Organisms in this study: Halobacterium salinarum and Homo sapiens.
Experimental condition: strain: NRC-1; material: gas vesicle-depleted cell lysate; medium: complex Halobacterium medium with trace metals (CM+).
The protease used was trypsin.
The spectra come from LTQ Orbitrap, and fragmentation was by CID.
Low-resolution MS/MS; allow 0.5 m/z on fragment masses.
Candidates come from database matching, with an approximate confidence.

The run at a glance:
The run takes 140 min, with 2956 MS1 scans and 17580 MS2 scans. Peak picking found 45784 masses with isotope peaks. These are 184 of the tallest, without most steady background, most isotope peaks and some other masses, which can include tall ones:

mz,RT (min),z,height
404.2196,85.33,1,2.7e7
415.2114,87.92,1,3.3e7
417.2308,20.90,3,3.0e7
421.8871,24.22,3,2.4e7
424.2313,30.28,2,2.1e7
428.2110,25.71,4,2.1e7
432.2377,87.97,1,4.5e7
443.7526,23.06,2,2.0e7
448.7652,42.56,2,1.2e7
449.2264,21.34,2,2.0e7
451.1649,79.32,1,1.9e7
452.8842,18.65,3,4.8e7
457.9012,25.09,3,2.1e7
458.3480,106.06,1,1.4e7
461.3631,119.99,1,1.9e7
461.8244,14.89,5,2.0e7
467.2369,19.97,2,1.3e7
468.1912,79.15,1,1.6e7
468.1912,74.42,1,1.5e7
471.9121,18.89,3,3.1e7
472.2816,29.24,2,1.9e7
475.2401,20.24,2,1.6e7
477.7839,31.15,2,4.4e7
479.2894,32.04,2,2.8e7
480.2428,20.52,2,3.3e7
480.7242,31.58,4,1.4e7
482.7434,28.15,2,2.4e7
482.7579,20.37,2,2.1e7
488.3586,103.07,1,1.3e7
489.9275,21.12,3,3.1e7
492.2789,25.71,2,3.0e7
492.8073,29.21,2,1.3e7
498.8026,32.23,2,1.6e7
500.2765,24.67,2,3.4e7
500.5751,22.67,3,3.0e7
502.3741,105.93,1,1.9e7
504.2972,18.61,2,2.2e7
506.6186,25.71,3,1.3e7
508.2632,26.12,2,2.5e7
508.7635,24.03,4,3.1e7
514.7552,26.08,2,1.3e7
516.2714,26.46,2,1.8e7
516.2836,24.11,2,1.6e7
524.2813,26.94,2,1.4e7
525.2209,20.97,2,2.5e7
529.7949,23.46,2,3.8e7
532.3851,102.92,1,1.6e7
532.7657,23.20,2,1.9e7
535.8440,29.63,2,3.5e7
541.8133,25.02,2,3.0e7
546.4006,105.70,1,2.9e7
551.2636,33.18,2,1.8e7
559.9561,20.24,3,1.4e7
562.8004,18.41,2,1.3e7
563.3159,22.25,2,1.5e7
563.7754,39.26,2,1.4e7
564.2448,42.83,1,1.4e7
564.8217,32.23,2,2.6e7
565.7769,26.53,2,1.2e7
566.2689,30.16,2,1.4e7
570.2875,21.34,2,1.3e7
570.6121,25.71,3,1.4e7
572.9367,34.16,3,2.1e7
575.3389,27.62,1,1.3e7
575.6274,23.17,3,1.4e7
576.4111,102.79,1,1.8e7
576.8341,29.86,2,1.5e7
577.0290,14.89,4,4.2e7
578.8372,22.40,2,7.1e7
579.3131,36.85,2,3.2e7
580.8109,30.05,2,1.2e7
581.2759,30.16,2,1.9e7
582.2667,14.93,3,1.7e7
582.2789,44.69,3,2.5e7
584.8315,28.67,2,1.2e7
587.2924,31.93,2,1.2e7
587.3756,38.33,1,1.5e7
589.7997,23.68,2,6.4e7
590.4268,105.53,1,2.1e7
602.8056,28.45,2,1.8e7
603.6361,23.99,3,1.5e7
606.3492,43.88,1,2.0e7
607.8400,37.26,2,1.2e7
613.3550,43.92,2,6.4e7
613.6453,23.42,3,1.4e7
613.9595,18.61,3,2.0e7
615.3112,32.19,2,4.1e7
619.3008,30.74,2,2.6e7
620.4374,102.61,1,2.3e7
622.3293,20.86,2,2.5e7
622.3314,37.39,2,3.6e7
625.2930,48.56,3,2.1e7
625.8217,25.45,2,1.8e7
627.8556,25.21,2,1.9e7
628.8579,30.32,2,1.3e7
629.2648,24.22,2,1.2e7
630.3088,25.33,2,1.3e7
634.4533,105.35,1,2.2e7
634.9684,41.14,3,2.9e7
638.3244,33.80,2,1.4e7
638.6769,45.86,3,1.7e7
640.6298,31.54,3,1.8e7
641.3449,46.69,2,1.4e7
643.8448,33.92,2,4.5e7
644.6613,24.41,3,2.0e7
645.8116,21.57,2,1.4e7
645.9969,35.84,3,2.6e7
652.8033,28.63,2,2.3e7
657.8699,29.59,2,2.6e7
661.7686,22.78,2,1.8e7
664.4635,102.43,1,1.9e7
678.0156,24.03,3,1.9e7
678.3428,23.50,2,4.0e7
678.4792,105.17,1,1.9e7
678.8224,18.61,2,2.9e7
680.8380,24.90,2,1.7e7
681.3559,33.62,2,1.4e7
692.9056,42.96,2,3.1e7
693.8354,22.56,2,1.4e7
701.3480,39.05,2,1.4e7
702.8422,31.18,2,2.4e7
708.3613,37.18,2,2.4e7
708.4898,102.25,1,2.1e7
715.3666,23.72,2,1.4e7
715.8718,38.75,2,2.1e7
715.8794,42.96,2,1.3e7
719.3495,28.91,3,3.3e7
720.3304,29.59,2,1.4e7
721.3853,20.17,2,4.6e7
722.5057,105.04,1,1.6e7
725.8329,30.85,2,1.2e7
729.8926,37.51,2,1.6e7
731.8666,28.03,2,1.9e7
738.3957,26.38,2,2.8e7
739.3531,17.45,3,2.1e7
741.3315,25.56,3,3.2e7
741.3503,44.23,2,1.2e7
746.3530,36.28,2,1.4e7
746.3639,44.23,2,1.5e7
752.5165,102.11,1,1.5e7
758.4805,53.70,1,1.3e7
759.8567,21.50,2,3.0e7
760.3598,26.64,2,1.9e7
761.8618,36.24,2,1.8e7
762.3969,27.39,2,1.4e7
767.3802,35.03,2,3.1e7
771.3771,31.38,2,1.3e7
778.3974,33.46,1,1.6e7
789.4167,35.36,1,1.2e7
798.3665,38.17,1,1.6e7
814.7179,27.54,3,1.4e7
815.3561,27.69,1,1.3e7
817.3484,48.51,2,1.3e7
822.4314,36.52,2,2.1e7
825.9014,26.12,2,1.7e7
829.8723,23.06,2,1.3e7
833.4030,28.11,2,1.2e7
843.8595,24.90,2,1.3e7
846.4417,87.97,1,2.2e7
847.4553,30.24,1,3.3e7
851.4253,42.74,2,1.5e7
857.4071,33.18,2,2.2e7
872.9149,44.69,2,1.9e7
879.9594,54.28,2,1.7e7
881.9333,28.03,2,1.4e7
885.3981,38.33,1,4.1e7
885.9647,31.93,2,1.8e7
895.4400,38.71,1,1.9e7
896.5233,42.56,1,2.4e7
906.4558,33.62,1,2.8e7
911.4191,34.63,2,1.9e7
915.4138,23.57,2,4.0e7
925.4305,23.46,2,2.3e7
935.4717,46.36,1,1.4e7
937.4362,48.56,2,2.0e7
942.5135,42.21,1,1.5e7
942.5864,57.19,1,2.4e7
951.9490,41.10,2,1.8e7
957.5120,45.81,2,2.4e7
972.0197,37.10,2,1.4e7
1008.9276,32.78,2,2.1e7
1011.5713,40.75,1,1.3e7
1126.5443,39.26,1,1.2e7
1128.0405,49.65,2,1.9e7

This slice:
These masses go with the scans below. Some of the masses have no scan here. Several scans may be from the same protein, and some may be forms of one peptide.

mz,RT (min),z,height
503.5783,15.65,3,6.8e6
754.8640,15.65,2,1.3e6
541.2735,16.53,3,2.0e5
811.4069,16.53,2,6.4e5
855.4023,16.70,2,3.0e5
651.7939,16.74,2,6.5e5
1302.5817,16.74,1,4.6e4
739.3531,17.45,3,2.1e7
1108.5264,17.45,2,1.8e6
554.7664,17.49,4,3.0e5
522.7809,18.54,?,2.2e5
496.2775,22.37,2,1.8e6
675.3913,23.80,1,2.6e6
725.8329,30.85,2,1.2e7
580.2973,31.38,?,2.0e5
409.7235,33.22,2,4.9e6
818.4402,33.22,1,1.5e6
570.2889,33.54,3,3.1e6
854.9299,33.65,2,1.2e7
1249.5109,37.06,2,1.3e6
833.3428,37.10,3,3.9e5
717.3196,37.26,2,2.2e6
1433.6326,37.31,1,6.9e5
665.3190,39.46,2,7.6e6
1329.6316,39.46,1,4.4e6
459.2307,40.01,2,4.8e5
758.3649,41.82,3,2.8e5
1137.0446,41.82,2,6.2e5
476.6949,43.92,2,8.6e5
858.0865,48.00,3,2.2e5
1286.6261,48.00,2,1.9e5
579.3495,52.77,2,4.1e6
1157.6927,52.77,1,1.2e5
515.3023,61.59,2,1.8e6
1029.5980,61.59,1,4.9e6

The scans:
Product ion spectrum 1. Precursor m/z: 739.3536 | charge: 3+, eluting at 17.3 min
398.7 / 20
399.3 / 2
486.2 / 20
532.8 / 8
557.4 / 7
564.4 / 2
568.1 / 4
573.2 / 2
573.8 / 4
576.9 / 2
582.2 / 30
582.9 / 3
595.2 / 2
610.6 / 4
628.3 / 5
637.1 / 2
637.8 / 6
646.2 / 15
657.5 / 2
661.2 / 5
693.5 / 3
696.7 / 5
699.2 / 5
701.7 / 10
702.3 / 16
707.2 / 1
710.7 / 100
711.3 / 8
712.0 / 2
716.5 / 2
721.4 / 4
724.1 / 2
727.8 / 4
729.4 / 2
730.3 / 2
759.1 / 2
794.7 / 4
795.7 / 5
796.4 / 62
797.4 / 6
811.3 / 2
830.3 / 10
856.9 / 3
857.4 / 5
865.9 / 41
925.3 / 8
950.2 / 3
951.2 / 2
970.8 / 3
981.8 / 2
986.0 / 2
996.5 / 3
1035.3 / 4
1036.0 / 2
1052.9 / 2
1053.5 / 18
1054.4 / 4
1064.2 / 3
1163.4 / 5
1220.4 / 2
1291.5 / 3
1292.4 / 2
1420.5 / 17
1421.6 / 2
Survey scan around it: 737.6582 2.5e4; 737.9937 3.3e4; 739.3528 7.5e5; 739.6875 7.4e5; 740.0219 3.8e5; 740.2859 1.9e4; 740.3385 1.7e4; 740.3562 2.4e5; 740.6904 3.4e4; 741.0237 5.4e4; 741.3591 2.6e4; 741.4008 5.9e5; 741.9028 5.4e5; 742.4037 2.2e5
Candidates, best first:
1. VHGADDPEENVGAEPAAAPIEK | firm
Fragment ions: 486.2 -> y4 | 557.4 -> y5 | 628.3 -> y6 | 699.2 -> y7 | 796.4 -> y8 | 398.7 -> y8++ | 925.3 -> y9 | 996.5 -> y10 | 1053.5 -> y11 | 811.3 -> y16++ | 595.2 -> b6 | 950.2 -> b9 | 1064.2 -> b10 | 532.8 -> b10++ | 1163.4 -> b11 | 582.2 -> b11++ | 610.6 -> b12++ | 1291.5 -> b13 | 646.2 -> b13++ | 1420.5 -> b14 | 710.7 -> b14++ | 794.7 -> b16++ | 830.3 -> b17++ | 865.9 -> b18++ | 970.8 -> b20++ | 1035.3 -> b21++ | 637.1 -> b13-H2O++ | 701.7 -> b14-H2O++ | 856.9 -> b18-H2O++ | 797.4 -> y8 isotope | 951.2 -> b9 isotope | 1054.4 -> y11 isotope | 1292.4 -> b13 isotope | 1421.6 -> b14 isotope

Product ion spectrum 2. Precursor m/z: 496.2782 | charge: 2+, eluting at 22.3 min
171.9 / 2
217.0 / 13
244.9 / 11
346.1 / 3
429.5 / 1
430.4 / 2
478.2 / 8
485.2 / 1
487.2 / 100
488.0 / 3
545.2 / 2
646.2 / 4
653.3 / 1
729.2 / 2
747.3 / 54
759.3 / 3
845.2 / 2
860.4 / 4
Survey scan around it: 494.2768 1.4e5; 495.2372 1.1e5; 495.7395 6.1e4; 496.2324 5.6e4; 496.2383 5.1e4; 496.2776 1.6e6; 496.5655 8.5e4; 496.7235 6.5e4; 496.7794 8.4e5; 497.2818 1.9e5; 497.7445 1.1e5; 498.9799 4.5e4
Candidates, best first:
1. MLTTDVALK | firm
Fragment ions: 545.2 -> y5 | 646.2 -> y6 | 747.3 -> y7 | 860.4 -> y8 | 244.9 -> b2 | 346.1 -> b3 | 845.2 -> b8 | 729.2 -> y7-H2O | 217.0 -> a2 | 487.2 -> p-H2O++

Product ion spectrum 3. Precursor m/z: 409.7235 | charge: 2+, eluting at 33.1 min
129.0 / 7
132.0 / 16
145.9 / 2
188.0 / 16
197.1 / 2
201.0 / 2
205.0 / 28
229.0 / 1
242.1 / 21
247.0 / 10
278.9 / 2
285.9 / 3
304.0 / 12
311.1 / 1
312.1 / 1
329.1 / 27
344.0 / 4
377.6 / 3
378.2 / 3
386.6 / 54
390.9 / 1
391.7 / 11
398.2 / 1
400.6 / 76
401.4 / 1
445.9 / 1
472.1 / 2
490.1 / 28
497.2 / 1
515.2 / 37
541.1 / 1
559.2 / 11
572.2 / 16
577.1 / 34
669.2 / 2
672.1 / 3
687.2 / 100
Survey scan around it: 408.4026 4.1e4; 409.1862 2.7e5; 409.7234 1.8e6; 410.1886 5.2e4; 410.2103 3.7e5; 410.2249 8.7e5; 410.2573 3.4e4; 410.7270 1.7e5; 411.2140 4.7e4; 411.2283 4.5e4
Candidates, best first:
1. KLSWGDL | firm
Fragment ions: 132.0 -> y1 | 247.0 -> y2 | 304.0 -> y3 | 490.1 -> y4 | 577.1 -> y5 | 242.1 -> b2 | 329.1 -> b3 | 515.2 -> b4 | 572.2 -> b5 | 687.2 -> b6 | 344.0 -> b6++ | 285.9 -> y3-H2O | 472.1 -> y4-H2O | 559.2 -> y5-H2O | 672.1 -> y6-H2O | 497.2 -> b4-H2O | 400.6 -> p-H2O++

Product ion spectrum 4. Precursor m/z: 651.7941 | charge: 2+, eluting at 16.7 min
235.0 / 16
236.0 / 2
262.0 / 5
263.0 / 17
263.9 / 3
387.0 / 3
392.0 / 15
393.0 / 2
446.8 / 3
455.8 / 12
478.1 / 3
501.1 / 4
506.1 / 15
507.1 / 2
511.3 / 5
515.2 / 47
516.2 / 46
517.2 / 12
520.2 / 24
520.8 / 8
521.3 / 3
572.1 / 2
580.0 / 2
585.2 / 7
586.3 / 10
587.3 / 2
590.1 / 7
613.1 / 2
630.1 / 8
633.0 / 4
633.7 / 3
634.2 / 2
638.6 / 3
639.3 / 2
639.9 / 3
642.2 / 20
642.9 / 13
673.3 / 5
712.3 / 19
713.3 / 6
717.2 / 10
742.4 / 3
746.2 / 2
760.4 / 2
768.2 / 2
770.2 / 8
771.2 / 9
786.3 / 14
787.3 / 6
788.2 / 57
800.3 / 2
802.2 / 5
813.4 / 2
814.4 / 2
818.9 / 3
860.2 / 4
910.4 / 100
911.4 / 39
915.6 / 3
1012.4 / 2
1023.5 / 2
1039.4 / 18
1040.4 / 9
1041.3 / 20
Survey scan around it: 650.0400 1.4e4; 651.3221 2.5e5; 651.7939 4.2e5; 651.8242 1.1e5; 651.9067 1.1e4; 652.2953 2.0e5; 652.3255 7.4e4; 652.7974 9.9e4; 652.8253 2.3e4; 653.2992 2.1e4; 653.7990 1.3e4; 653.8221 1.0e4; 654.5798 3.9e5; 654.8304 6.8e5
Candidates, best first:
1. SGELNESAPGVQD | firm
Fragment ions: 262.0 -> y2 | 515.2 -> y5 | 586.3 -> y6 | 673.3 -> y7 | 802.2 -> y8 | 387.0 -> b4 | 501.1 -> b5 | 630.1 -> b6 | 717.2 -> b7 | 788.2 -> b8 | 1041.3 -> b11 | 1012.4 -> y10-NH3 | 613.1 -> b6-NH3 | 770.2 -> b8-H2O | 771.2 -> b8-NH3 | 642.9 -> p-H2O++ | 587.3 -> y6 isotope

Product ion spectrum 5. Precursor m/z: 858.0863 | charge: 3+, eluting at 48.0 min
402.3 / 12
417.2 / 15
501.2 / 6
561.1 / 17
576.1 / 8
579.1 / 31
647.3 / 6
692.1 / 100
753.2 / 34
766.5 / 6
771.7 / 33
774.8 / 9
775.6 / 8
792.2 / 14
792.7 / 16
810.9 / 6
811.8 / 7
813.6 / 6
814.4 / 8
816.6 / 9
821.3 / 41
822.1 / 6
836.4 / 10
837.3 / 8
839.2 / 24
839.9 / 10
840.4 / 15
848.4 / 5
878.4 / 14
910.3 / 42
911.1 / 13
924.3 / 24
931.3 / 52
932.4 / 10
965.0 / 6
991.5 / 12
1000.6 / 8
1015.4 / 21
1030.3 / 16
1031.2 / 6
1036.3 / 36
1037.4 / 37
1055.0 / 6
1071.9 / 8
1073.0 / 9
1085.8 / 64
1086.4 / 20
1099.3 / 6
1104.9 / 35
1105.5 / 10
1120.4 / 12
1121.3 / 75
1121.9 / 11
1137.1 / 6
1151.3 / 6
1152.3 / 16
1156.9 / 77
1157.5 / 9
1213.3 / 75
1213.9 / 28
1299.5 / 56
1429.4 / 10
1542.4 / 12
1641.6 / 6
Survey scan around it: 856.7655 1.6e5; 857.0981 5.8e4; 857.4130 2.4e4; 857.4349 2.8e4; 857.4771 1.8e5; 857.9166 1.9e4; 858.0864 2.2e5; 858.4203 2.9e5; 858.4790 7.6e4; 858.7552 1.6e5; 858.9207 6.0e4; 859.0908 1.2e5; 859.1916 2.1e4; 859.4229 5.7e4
Candidates, best first:
1. IWQDPLPDADYDLVDDEAVAALK | firm
Fragment ions: 402.3 -> y4 | 501.2 -> y5 | 931.3 -> y9 | 1030.3 -> y10 | 910.3 -> y17++ | 1015.4 -> y19++ | 1073.0 -> y20++ | 1137.1 -> y21++ | 753.2 -> b6 | 1151.3 -> b10 | 576.1 -> b10++ | 1429.4 -> b12 | 1542.4 -> b13 | 771.7 -> b13++ | 1641.6 -> b14 | 821.3 -> b14++ | 1085.8 -> b19++ | 1121.3 -> b20++ | 1156.9 -> b21++ | 1213.3 -> b22++ | 1036.3 -> b9 or b18++ | 932.4 -> y9 isotope | 1031.2 -> y10 isotope

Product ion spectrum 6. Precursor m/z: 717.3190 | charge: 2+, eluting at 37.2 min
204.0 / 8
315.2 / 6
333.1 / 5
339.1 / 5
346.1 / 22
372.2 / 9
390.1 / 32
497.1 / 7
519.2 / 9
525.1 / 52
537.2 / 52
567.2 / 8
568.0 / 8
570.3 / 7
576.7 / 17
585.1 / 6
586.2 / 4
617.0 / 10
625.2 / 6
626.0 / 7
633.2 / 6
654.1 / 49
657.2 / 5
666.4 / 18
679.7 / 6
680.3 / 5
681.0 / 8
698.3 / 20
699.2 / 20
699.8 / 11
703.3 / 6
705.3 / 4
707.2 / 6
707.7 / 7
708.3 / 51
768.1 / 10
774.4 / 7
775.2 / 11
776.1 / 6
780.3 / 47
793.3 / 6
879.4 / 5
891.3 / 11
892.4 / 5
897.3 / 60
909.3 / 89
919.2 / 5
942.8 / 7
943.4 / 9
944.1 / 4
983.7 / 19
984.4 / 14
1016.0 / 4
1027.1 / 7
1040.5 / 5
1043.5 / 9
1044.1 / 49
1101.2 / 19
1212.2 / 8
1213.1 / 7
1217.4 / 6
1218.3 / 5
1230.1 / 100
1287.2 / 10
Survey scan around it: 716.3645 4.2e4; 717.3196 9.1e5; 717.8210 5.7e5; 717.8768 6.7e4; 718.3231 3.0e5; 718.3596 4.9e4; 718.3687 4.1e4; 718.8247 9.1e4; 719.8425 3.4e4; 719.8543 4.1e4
Candidates, best first:
1. [-17.0265]-QGLGWENEFGEGK | firm
Fragment ions: 204.0 -> y2 | 333.1 -> y3 | 390.1 -> y4 | 537.2 -> y5 | 666.4 -> y6 | 780.3 -> y7 | 909.3 -> y8 | 576.7 -> y10++ | 633.2 -> y11++ | 339.1 -> b4 | 525.1 -> b5 | 654.1 -> b6 | 768.1 -> b7 | 897.3 -> b8 | 1044.1 -> b9 | 1101.2 -> b10 | 1230.1 -> b11 | 1287.2 -> b12 | 519.2 -> y5-H2O | 891.3 -> y8-H2O | 1212.2 -> b11-H2O | 497.1 -> a5 | 708.3 -> p-H2O++ | 892.4 -> y8-H2O isotope | 1213.1 -> b11-H2O isotope

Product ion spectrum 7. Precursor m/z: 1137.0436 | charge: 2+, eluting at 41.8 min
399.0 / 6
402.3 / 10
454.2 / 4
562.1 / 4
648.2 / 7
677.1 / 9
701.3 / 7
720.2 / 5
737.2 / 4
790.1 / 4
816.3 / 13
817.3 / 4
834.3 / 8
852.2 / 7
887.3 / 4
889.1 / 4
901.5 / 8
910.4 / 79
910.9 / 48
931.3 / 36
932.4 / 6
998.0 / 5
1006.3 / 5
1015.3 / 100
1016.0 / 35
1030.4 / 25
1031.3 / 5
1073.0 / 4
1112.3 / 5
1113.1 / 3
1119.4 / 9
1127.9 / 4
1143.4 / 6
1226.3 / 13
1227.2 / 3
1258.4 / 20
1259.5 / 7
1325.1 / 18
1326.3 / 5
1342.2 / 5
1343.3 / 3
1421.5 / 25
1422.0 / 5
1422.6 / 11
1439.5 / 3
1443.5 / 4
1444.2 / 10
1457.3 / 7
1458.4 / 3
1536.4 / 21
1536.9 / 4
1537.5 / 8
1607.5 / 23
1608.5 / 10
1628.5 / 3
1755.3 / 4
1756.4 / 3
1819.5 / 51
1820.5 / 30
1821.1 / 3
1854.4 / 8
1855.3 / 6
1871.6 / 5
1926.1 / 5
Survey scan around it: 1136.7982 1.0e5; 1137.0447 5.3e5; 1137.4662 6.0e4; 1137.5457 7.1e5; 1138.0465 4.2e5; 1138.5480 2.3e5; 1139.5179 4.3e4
Relative to scan 5, the neutral mass is about 299.16 Da lighter. Shared peaks include scan 5's y4, y9, y10, y17++ and y20++. Shifted by that mass: scan 5's b6 to 454.2 (b4 here), b10 to 852.2 (b8 here).
Candidates, best first:
1. QDPLPDADYDLVDDEAVAALK | firm
Fragment ions: 402.3 -> y4 | 701.3 -> y7 | 816.3 -> y8 | 931.3 -> y9 | 1030.4 -> y10 | 1143.4 -> y11 | 1258.4 -> y12 | 1421.5 -> y13 | 1536.4 -> y14 | 1607.5 -> y15 | 1819.5 -> y17 | 910.4 -> y17++ | 1016.0 -> y19++ | 1073.0 -> y20++ | 454.2 -> b4 | 737.2 -> b7 | 852.2 -> b8 | 1015.3 -> b9 | 1457.3 -> b13 | 1871.6 -> b17 | 901.5 -> y17-H2O++ | 648.2 -> b6-H2O | 720.2 -> b7-NH3 | 834.3 -> b8-H2O | 1112.3 -> b10-H2O | 1226.3 -> b11-NH3 | 1439.5 -> b13-H2O | 1854.4 -> b17-NH3 | 1127.9 -> p-H2O++ | 817.3 -> y8 isotope | 932.4 -> y9 isotope | 1031.3 -> y10 isotope | 1227.2 -> b11-NH3 isotope | 1259.5 -> y12 isotope | 1458.4 -> b13 isotope | 1608.5 -> y15 isotope | 1820.5 -> y17 isotope | 1855.3 -> b17-NH3 isotope

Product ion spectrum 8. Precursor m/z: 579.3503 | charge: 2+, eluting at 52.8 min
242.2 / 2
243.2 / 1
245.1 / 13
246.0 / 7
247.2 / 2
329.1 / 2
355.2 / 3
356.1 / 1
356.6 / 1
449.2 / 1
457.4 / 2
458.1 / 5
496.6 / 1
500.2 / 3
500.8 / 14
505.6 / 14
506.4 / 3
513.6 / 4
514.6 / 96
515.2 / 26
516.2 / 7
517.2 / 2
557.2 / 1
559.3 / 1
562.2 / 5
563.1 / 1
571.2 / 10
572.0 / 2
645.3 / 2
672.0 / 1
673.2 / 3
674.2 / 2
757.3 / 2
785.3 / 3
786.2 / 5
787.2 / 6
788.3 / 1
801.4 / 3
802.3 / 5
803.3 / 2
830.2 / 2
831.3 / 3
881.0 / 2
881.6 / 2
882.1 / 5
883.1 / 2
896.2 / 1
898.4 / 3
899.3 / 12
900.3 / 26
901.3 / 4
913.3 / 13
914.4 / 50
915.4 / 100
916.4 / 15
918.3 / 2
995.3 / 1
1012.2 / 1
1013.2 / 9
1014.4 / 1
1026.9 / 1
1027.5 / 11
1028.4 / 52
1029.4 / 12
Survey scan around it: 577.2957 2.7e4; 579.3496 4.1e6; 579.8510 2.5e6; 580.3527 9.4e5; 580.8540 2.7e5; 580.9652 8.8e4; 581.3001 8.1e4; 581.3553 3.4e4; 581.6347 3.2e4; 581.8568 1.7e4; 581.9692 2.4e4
Relative to scan 3, the neutral mass is about 339.25 Da heavier. The peaks in common include scan 3's b2 and b4. Shifted by that mass: that scan's y5 to 916.4 (y8 here).
Candidates, best first:
1. KLSWGDLIIL | firm
Fragment ions: 245.1 -> y2 | 916.4 -> y8 | 242.2 -> b2 | 515.2 -> b4 | 913.3 -> b8 | 898.4 -> y8-H2O | 571.2 -> p-NH3++ | 516.2 -> b4 isotope

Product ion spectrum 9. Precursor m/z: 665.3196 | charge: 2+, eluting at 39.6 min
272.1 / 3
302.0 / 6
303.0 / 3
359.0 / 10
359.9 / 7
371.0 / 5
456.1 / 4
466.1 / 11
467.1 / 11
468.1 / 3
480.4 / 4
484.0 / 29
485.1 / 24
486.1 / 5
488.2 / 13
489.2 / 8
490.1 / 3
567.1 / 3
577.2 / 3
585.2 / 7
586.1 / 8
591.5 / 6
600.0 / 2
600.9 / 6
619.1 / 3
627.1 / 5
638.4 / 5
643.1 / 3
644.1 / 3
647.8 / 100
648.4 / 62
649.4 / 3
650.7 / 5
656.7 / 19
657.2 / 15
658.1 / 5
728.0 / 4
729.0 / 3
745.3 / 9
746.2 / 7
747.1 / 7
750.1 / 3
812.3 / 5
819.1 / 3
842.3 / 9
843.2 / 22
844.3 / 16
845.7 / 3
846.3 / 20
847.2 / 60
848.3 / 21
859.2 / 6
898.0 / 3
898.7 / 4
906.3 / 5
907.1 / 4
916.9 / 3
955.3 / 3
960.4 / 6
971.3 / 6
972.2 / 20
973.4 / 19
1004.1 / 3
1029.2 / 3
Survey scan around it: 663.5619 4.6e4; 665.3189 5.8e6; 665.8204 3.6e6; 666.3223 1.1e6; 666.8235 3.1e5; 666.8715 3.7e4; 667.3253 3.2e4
Candidates, best first:
1. GPDTITSGIEGPW | firm
Fragment ions: 302.0 -> y2 | 359.0 -> y3 | 488.2 -> y4 | 745.3 -> y7 | 846.3 -> y8 | 371.0 -> b4 | 484.0 -> b5 | 585.2 -> b6 | 842.3 -> b9 | 971.3 -> b10 | 466.1 -> b5-H2O | 567.1 -> b6-H2O | 456.1 -> a5 | 657.2 -> p-NH3++

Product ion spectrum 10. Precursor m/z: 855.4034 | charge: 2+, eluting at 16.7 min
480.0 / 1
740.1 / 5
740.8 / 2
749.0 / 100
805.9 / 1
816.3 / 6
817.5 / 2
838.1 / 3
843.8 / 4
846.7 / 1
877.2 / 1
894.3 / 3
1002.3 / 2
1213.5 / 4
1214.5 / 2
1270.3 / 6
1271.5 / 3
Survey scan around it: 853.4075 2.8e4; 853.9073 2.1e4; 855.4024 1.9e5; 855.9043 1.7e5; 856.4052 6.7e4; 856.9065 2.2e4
Candidates, best first:
1. VNPEGPNGEPDLEGSAK | good
Fragment ions: 816.3 -> y8 | 1002.3 -> y10 | 1213.5 -> y12 | 749.0 -> y15++ | 894.3 -> b9 | 877.2 -> b9-NH3 | 817.5 -> y8 isotope | 1214.5 -> y12 isotope

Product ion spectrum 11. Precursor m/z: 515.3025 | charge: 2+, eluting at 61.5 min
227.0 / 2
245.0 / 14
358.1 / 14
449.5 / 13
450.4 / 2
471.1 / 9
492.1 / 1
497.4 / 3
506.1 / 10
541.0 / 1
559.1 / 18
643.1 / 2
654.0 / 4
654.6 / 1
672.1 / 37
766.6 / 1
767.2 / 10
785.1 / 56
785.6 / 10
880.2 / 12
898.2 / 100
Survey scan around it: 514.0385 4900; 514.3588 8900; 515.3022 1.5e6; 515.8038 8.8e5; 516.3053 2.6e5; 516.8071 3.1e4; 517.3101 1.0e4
Candidates, best first:
1. LSWGDLIIL | firm
Fragment ions: 245.0 -> y2 | 358.1 -> y3 | 471.1 -> y4 | 559.1 -> b5 | 672.1 -> b6 | 785.1 -> b7 | 898.2 -> b8 | 227.0 -> y2-H2O | 654.0 -> b6-H2O | 767.2 -> b7-H2O | 880.2 -> b8-H2O | 506.1 -> p-H2O++

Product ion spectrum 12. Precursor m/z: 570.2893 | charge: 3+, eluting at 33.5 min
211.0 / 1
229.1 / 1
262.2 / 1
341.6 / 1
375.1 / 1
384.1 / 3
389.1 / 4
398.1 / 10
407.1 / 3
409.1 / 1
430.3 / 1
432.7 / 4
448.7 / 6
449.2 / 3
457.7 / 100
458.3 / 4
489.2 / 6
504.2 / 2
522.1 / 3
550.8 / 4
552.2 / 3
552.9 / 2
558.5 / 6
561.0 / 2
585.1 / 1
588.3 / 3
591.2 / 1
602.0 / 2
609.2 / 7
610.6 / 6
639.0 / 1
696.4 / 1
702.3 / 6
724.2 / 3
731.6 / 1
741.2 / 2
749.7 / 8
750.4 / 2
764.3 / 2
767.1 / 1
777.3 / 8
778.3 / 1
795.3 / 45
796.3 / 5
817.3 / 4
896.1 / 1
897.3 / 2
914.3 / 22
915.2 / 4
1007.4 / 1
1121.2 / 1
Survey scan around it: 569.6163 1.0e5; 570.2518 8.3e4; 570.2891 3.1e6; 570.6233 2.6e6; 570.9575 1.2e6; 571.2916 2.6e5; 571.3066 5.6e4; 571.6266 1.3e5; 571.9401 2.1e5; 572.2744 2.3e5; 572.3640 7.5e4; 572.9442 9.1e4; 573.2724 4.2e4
Candidates, best first:
1. LPPVDSWPDNVNLDK | firm
Fragment ions: 489.2 -> y4 | 588.3 -> y5 | 702.3 -> y6 | 817.3 -> y7 | 914.3 -> y8 | 457.7 -> y8++ | 550.8 -> y9++ | 749.7 -> y13++ | 407.1 -> b4 | 522.1 -> b5 | 609.2 -> b6 | 795.3 -> b7 | 398.1 -> b7++ | 1007.4 -> b9 | 610.6 -> b11++ | 724.2 -> b13++ | 897.3 -> y8-NH3 | 448.7 -> y8-H2O++ | 777.3 -> b7-H2O | 552.2 -> b10-H2O++ | 778.3 -> b7-H2O isotope | 796.3 -> b7 isotope | 915.2 -> y8 isotope

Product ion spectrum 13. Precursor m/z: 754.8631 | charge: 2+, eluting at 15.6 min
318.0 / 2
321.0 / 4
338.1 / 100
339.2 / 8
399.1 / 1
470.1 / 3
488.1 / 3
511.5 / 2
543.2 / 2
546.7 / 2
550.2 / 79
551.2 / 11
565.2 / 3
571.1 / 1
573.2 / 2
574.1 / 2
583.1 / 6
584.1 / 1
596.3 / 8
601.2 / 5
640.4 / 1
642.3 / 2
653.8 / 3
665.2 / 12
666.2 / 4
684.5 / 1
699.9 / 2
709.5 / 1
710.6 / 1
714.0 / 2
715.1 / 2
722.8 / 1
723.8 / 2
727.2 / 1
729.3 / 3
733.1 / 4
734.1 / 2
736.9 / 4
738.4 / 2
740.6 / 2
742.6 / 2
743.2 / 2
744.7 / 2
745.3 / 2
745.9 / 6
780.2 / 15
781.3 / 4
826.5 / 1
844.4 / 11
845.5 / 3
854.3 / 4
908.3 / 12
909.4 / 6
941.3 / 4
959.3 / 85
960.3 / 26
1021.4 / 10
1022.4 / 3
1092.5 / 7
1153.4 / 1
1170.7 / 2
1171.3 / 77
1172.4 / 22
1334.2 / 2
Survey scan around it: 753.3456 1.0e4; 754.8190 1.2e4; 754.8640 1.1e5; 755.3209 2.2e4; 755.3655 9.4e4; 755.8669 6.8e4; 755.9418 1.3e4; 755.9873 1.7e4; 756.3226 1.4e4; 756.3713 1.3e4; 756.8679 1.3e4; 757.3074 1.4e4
Candidates, best first:
1. TTDVALKDDPDYR | firm
Fragment ions: 338.1 -> y2 | 550.2 -> y4 | 665.2 -> y5 | 780.2 -> y6 | 908.3 -> y7 | 1021.4 -> y8 | 1092.5 -> y9 | 596.3 -> y10++ | 653.8 -> y11++ | 488.1 -> b5 | 601.2 -> b6 | 729.3 -> b7 | 844.4 -> b8 | 959.3 -> b9 | 1171.3 -> b11 | 321.0 -> y2-NH3 | 470.1 -> b5-H2O | 583.1 -> b6-H2O | 941.3 -> b9-H2O | 745.9 -> p-H2O++ | 551.2 -> y4 isotope | 584.1 -> b6-H2O isotope | 666.2 -> y5 isotope | 781.3 -> y6 isotope | 845.5 -> b8 isotope | 909.4 -> y7 isotope | 960.3 -> b9 isotope | 1022.4 -> y8 isotope | 1172.4 -> b11 isotope

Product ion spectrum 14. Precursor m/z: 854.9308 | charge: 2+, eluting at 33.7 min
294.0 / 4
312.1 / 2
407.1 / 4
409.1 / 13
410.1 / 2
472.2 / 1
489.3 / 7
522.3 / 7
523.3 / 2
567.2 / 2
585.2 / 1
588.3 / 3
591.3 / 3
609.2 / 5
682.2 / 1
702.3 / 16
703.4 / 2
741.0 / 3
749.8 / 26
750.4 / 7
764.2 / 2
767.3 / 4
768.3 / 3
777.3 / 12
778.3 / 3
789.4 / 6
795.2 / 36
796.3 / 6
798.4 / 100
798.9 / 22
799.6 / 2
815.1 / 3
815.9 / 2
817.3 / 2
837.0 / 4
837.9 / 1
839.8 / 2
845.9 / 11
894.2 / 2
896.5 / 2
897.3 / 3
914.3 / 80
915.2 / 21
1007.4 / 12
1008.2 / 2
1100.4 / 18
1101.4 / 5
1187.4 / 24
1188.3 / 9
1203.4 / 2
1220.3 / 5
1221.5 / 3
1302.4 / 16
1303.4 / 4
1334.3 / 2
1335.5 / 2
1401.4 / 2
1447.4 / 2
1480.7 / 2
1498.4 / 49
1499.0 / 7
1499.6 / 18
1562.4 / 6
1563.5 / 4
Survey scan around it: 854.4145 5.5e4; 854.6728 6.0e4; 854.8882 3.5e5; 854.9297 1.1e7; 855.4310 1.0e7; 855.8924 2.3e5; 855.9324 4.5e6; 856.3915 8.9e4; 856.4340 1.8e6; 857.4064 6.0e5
Same neutral mass as scan 12, in a different charge state and at about the same time. Shared peaks include scan 12's b6, b7, b9, y4, y5, y6, y8 and y13++.
Candidates, best first:
1. LPPVDSWPDNVNLDK | firm
Fragment ions: 489.3 -> y4 | 588.3 -> y5 | 702.3 -> y6 | 409.1 -> y7++ | 914.3 -> y8 | 1100.4 -> y9 | 1187.4 -> y10 | 1302.4 -> y11 | 1498.4 -> y13 | 749.8 -> y13++ | 798.4 -> y14++ | 407.1 -> b4 | 522.3 -> b5 | 609.2 -> b6 | 795.2 -> b7 | 1007.4 -> b9 | 1220.3 -> b11 | 1562.4 -> b14 | 897.3 -> y8-NH3 | 1480.7 -> y13-H2O | 789.4 -> y14-H2O++ | 591.3 -> b6-H2O | 777.3 -> b7-H2O | 1203.4 -> b11-NH3 | 767.3 -> a7 | 845.9 -> p-H2O++ | 523.3 -> b5 isotope | 703.4 -> y6 isotope | 778.3 -> b7-H2O isotope | 796.3 -> b7 isotope | 915.2 -> y8 isotope | 1008.2 -> b9 isotope | 1101.4 -> y9 isotope | 1188.3 -> y10 isotope | 1221.5 -> b11 isotope | 1303.4 -> y11 isotope | 1563.5 -> b14 isotope

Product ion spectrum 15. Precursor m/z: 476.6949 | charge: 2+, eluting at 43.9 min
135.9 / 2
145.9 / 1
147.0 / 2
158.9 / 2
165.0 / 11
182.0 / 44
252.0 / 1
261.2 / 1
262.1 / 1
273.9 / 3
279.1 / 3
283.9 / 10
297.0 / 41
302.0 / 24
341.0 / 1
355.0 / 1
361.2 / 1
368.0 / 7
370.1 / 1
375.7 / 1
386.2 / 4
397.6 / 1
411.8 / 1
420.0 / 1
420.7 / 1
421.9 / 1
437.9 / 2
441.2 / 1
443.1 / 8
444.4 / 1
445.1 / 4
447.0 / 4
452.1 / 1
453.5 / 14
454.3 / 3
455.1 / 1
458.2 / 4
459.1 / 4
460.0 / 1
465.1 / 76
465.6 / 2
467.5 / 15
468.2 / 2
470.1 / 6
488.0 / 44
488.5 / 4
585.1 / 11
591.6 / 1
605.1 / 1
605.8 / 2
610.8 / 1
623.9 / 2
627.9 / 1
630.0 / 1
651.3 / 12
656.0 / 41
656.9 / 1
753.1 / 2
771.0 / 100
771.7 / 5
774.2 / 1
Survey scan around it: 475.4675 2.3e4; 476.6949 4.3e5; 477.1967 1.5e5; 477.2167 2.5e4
Candidates, best first:
1. DWWPADY | firm
Fragment ions: 182.0 -> y1 | 297.0 -> y2 | 368.0 -> y3 | 465.1 -> y4 | 651.3 -> y5 | 302.0 -> b2 | 488.0 -> b3 | 585.1 -> b4 | 656.0 -> b5 | 771.0 -> b6 | 165.0 -> y1-NH3 | 447.0 -> y4-H2O | 283.9 -> b2-H2O | 470.1 -> b3-H2O | 273.9 -> a2 | 467.5 -> p-H2O++ | 135.9 -> Y immonium | 158.9 -> W immonium | 656.9 -> b5 isotope

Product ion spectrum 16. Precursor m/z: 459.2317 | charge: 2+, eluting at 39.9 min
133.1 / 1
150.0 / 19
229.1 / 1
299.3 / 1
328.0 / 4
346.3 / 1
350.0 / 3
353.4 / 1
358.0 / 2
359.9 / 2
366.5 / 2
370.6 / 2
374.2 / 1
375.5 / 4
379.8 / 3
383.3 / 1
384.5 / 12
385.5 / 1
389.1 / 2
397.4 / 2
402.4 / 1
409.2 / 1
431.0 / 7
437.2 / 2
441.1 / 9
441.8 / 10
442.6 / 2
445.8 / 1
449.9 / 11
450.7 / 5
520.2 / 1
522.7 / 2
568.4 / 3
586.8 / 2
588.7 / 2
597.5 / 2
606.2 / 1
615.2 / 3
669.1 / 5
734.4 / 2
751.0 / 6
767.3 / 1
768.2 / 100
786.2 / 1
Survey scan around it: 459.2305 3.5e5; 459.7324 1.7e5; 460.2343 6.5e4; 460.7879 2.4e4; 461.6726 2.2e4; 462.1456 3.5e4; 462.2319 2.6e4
Candidates, best first:
1. WPLGNTVM | good
Fragment ions: 150.0 -> y1 | 350.0 -> y3 | 568.4 -> b5 | 669.1 -> b6 | 768.2 -> b7 | 751.0 -> b7-NH3 | 449.9 -> p-H2O++

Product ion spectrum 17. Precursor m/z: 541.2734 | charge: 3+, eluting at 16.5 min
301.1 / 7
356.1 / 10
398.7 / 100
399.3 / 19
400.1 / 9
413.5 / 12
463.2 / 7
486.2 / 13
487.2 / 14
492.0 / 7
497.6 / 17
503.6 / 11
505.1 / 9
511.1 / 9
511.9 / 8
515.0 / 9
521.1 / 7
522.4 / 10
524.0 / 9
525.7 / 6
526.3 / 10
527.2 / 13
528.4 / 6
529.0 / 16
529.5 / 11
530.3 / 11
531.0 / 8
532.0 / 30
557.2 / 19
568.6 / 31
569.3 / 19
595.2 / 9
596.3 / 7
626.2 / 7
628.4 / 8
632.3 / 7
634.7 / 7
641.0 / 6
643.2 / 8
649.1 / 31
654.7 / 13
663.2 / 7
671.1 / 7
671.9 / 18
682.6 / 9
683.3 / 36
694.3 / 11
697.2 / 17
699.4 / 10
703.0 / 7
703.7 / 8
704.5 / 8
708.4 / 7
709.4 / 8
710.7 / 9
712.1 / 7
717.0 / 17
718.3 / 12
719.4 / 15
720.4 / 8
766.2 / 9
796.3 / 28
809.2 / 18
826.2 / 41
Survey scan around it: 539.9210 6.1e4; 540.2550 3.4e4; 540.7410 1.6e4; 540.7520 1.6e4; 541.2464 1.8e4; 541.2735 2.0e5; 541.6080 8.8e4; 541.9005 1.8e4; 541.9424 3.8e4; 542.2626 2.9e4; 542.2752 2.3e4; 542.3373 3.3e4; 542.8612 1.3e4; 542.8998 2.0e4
Against scan 1, the neutral mass is about 594.24 Da lighter. Shared peaks include that scan's y4, y5, y6, y7, y8 and y8++. Shifted by that mass, divided by the ion's charge: that scan's b9 to 356.1 (b3 here), b13 to 697.2 (b7 here), b14 to 826.2 (b8 here), b14++ to 413.5 (b8++ here), b16++ to 497.6 (b10++ here).
Candidates, best first:
1. PEENVGAEPAAAPIEK | firm
Fragment ions: 486.2 -> y4 | 557.2 -> y5 | 628.4 -> y6 | 699.4 -> y7 | 796.3 -> y8 | 398.7 -> y8++ | 463.2 -> y9++ | 527.2 -> y11++ | 356.1 -> b3 | 626.2 -> b6 | 697.2 -> b7 | 826.2 -> b8 | 413.5 -> b8++ | 497.6 -> b10++ | 568.6 -> b12++

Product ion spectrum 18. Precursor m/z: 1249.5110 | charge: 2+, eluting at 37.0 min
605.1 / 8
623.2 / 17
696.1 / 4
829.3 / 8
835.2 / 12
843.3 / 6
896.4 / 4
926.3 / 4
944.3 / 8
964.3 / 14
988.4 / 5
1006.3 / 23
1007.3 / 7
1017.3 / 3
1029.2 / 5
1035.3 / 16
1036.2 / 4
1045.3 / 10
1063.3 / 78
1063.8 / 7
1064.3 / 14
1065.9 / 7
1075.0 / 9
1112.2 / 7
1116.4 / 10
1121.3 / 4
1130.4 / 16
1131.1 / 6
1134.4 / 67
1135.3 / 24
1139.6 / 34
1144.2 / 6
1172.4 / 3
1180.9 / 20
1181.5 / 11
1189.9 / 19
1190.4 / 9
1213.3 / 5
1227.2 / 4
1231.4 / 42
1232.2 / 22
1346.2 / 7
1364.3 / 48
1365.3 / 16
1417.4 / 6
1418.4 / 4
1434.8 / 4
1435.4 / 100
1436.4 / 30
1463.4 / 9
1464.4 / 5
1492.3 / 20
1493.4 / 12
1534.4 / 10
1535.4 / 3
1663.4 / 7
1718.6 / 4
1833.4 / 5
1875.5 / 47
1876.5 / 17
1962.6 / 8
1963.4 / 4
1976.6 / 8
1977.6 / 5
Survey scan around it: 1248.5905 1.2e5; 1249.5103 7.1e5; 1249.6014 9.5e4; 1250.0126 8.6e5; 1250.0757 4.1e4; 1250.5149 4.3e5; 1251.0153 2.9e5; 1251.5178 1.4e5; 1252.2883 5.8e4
Candidates, best first:
1. KDDYTPDEAVDWGPEDEWETT | firm
Fragment ions: 1006.3 -> y8 | 1063.3 -> y9 | 1364.3 -> y11 | 1463.4 -> y12 | 1534.4 -> y13 | 1663.4 -> y14 | 1875.5 -> y16 | 1976.6 -> y17 | 623.2 -> b5 | 835.2 -> b7 | 964.3 -> b8 | 1035.3 -> b9 | 1134.4 -> b10 | 1435.4 -> b12 | 1492.3 -> b13 | 1718.6 -> b15 | 1962.6 -> b17 | 1075.0 -> b18++ | 1139.6 -> b19++ | 1189.9 -> b20++ | 988.4 -> y8-H2O | 1045.3 -> y9-H2O | 605.1 -> b5-H2O | 1017.3 -> b9-H2O | 1116.4 -> b10-H2O | 1231.4 -> b11-H2O | 1417.4 -> b12-H2O | 1130.4 -> b19-H2O++ | 1036.2 -> b9 isotope | 1135.3 -> b10 isotope | 1232.2 -> b11-H2O isotope | 1365.3 -> y11 isotope | 1436.4 -> b12 isotope | 1464.4 -> y12 isotope | 1493.4 -> b13 isotope | 1535.4 -> y13 isotope | 1876.5 -> y16 isotope | 1963.4 -> b17 isotope | 1977.6 -> y17 isotope

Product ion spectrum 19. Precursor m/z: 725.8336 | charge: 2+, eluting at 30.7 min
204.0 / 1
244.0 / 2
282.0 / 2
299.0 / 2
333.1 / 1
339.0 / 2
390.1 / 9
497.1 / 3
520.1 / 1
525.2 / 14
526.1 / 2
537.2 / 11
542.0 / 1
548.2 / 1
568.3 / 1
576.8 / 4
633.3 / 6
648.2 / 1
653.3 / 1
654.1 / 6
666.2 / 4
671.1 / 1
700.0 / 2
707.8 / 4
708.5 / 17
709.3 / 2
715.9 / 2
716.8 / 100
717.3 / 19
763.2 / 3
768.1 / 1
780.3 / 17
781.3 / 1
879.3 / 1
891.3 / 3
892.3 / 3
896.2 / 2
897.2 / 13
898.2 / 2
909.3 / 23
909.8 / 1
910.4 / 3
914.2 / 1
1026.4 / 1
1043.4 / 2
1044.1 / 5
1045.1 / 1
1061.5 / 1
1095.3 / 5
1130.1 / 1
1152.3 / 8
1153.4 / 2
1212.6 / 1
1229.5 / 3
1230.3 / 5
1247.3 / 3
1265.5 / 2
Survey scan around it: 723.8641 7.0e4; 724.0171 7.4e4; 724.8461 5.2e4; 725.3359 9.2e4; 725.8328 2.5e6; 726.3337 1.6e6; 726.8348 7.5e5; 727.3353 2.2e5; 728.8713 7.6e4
Relative to scan 6, the neutral mass is about 17.03 Da heavier. The peaks in common include that scan's y2, y4, y5, y6, y7, y8, y10++ and y11++. Moved by the same mass: scan 6's b8 to 914.2.
Candidates, best first:
1. QGLGWENEFGEGK | firm
Fragment ions: 204.0 -> y2 | 390.1 -> y4 | 537.2 -> y5 | 666.2 -> y6 | 780.3 -> y7 | 909.3 -> y8 | 1095.3 -> y9 | 1152.3 -> y10 | 576.8 -> y10++ | 633.3 -> y11++ | 914.2 -> b8 | 763.2 -> y7-NH3 | 891.3 -> y8-H2O | 525.2 -> b5-NH3 | 654.1 -> b6-NH3 | 897.2 -> b8-NH3 | 1229.5 -> b11-H2O | 1230.3 -> b11-NH3 | 716.8 -> p-H2O++ | 526.1 -> b5-NH3 isotope | 781.3 -> y7 isotope | 898.2 -> b8-NH3 isotope | 1153.4 -> y10 isotope

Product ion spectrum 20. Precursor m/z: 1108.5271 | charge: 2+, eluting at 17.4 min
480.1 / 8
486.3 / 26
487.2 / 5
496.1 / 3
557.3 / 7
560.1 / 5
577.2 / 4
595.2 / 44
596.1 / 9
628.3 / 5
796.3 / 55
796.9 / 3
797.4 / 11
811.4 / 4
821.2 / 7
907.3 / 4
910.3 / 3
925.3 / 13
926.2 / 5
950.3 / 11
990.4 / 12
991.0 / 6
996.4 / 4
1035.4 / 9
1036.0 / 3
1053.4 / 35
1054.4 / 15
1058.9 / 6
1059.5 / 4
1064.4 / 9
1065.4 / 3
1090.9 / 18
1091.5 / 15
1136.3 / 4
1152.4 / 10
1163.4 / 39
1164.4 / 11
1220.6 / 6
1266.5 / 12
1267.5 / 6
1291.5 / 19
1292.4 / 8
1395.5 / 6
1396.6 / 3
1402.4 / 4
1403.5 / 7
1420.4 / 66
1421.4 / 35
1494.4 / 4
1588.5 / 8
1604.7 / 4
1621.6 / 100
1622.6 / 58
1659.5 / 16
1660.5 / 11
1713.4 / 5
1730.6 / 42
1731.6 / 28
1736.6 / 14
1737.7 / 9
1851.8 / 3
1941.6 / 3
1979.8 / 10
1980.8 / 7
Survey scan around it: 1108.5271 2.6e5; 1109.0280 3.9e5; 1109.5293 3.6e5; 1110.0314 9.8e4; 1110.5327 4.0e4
Same neutral mass as scan 1, in a different charge state and at about the same time. Shared peaks include scan 1's y4, y5, y6, y8, y9, y10, y11 and y16++.
Candidates, best first:
1. VHGADDPEENVGAEPAAAPIEK | firm
Fragment ions: 486.3 -> y4 | 557.3 -> y5 | 628.3 -> y6 | 796.3 -> y8 | 925.3 -> y9 | 996.4 -> y10 | 1053.4 -> y11 | 1152.4 -> y12 | 1266.5 -> y13 | 1395.5 -> y14 | 1621.6 -> y16 | 811.4 -> y16++ | 1736.6 -> y17 | 1851.8 -> y18 | 1979.8 -> y20 | 990.4 -> y20++ | 1058.9 -> y21++ | 480.1 -> b5 | 595.2 -> b6 | 821.2 -> b8 | 950.3 -> b9 | 1064.4 -> b10 | 1163.4 -> b11 | 1220.6 -> b12 | 1291.5 -> b13 | 1420.4 -> b14 | 1588.5 -> b16 | 1659.5 -> b17 | 1730.6 -> b18 | 907.3 -> y9-H2O | 1604.7 -> y16-NH3 | 577.2 -> b6-H2O | 1402.4 -> b14-H2O | 1403.5 -> b14-NH3 | 1035.4 -> b21++ or y11-H2O | 487.2 -> y4 isotope | 596.1 -> b6 isotope | 926.2 -> y9 isotope | 1054.4 -> y11 isotope | 1065.4 -> b10 isotope | 1164.4 -> b11 isotope | 1267.5 -> y13 isotope | 1292.4 -> b13 isotope | 1396.6 -> y14 isotope | 1421.4 -> b14 isotope | 1622.6 -> y16 isotope | 1660.5 -> b17 isotope | 1731.6 -> b18 isotope | 1737.7 -> y17 isotope | 1980.8 -> y20 isotope

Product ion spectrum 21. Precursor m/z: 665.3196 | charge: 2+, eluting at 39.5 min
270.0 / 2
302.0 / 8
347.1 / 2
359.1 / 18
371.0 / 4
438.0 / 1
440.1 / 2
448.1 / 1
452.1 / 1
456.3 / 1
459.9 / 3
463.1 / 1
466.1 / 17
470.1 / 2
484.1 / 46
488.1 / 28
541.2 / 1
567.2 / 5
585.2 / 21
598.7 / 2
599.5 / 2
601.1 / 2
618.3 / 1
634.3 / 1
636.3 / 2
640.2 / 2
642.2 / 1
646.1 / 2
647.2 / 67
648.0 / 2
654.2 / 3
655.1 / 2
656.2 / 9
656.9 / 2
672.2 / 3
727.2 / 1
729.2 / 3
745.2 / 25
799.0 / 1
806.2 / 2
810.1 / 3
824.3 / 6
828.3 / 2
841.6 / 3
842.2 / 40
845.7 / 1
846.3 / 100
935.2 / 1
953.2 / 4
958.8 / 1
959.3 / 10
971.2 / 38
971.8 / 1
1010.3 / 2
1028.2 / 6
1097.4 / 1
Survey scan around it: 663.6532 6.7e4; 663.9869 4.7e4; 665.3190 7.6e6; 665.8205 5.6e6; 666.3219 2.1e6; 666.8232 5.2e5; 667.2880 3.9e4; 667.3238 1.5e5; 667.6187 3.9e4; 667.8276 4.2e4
The same precursor as scan 9 and at about the same time. Shared peaks include that scan's b6, b9, b10, y2, y3, y4, y7 and y8.
Candidates, best first:
1. GPDTITSGIEGPW | firm
Fragment ions: 302.0 -> y2 | 359.1 -> y3 | 488.1 -> y4 | 601.1 -> y5 | 745.2 -> y7 | 846.3 -> y8 | 959.3 -> y9 | 371.0 -> b4 | 484.1 -> b5 | 585.2 -> b6 | 672.2 -> b7 | 729.2 -> b8 | 842.2 -> b9 | 971.2 -> b10 | 1028.2 -> b11 | 470.1 -> y4-H2O | 640.2 -> y6-H2O | 466.1 -> b5-H2O | 567.2 -> b6-H2O | 654.2 -> b7-H2O | 824.3 -> b9-H2O | 953.2 -> b10-H2O | 1010.3 -> b11-H2O | 656.2 -> p-H2O++ | 655.1 -> b7-H2O isotope

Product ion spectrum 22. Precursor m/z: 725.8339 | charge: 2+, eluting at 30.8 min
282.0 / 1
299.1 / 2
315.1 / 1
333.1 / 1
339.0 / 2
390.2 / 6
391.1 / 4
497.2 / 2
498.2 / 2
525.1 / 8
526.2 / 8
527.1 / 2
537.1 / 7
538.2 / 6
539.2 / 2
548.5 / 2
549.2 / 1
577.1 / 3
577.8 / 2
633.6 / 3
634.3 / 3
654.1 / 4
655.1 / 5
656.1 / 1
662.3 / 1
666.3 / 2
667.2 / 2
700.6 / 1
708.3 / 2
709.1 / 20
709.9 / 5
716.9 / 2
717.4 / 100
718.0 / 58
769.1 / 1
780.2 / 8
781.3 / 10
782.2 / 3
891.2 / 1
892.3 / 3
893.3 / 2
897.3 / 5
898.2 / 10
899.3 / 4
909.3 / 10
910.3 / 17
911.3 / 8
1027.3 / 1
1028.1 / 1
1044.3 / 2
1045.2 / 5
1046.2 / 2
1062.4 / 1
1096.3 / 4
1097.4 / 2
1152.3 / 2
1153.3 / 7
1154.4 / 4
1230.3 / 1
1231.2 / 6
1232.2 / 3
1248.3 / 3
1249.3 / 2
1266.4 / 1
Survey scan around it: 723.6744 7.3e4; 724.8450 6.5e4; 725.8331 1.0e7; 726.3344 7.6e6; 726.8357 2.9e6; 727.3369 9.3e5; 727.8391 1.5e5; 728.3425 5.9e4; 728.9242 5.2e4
Same precursor as scan 19 and at about the same time. The peaks in common include that scan's y4, y5, y6, y7 and y8.
Candidates, best first:
1. QGLGWENEFGEGK | firm
Fragment ions: 390.2 -> y4 | 537.1 -> y5 | 666.3 -> y6 | 780.2 -> y7 | 909.3 -> y8 | 299.1 -> b3 | 892.3 -> y8-NH3 | 1248.3 -> y11-NH3 | 339.0 -> b4-NH3 | 525.1 -> b5-NH3 | 654.1 -> b6-NH3 | 897.3 -> b8-NH3 | 716.9 -> p-H2O++ | 893.3 -> y8-NH3 isotope | 1249.3 -> y11-NH3 isotope

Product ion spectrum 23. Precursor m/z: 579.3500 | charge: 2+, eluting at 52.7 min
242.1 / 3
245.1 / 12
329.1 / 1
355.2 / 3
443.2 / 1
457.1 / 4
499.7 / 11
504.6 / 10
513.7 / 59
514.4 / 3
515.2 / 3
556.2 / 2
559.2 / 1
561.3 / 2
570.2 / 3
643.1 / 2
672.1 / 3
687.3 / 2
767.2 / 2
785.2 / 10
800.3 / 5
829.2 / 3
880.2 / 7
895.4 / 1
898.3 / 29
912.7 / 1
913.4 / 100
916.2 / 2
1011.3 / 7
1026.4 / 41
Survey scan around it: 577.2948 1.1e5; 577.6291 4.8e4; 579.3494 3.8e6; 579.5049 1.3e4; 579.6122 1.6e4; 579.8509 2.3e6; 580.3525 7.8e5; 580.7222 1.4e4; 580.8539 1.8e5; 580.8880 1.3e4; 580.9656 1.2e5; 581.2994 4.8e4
Same precursor as scan 8 and at about the same time. Shared peaks include that scan's b2, b4, b8 and y2.
Candidates, best first:
1. KLSWGDLIIL | firm
Fragment ions: 245.1 -> y2 | 829.2 -> y7 | 242.1 -> b2 | 329.1 -> b3 | 515.2 -> b4 | 687.3 -> b6 | 800.3 -> b7 | 913.4 -> b8 | 457.1 -> b8++ | 1026.4 -> b9 | 513.7 -> b9++ | 898.3 -> y8-H2O | 1011.3 -> y9-H2O | 895.4 -> b8-H2O | 504.6 -> b9-H2O++ | 570.2 -> p-H2O++

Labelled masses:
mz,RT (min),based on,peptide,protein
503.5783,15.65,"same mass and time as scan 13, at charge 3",TTDVALKDDPDYR,katG
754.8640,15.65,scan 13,TTDVALKDDPDYR,katG
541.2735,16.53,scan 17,PEENVGAEPAAAPIEK,katG
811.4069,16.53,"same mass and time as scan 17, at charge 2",PEENVGAEPAAAPIEK,katG
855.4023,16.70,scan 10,VNPEGPNGEPDLEGSAK,katG
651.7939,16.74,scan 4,SGELNESAPGVQD,katG
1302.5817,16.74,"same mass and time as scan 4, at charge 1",SGELNESAPGVQD,katG
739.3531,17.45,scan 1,VHGADDPEENVGAEPAAAPIEK,katG
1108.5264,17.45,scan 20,VHGADDPEENVGAEPAAAPIEK,katG
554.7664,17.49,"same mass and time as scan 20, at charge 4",VHGADDPEENVGAEPAAAPIEK,katG
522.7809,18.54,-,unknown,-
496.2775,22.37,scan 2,MLTTDVALK,katG
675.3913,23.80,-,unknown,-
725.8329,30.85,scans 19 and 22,QGLGWENEFGEGK,katG
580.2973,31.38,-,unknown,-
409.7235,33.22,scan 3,KLSWGDL,katG
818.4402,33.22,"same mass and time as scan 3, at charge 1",KLSWGDL,katG
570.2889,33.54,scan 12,LPPVDSWPDNVNLDK,katG
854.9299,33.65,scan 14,LPPVDSWPDNVNLDK,katG
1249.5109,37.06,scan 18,KDDYTPDEAVDWGPEDEWETT,katG
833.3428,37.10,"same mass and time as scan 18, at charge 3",KDDYTPDEAVDWGPEDEWETT,katG
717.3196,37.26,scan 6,[-17.0265]-QGLGWENEFGEGK,katG
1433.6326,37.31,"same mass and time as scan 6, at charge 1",[-17.0265]-QGLGWENEFGEGK,katG
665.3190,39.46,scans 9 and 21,GPDTITSGIEGPW,katG
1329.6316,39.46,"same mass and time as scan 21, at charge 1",GPDTITSGIEGPW,katG
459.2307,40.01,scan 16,WPLGNTVM,katG
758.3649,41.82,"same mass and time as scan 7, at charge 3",QDPLPDADYDLVDDEAVAALK,katG
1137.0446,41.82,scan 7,QDPLPDADYDLVDDEAVAALK,katG
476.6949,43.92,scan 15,DWWPADY,katG
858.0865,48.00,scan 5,IWQDPLPDADYDLVDDEAVAALK,katG
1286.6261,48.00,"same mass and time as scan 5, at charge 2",IWQDPLPDADYDLVDDEAVAALK,katG
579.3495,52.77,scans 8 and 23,KLSWGDLIIL,katG
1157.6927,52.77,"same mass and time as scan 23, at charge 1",KLSWGDLIIL,katG
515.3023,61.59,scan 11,LSWGDLIIL,katG
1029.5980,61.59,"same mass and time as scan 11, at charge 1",LSWGDLIIL,katG

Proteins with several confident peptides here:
- Scans 1, 2, 3, 4, 5, 6, 7, 8, 9, 10, 11, 12, 13, 14, 15, 16, 17, 18, 19, 20, 21, 22 and 23: 17 peptides of Catalase-peroxidase (katG, O73955). These scans cover residues 64-70, 104-118, 133-142, 163-183, 196-203, 208-224, 253-300, 336-348, 357-371 and 417-439 of its 720 residues.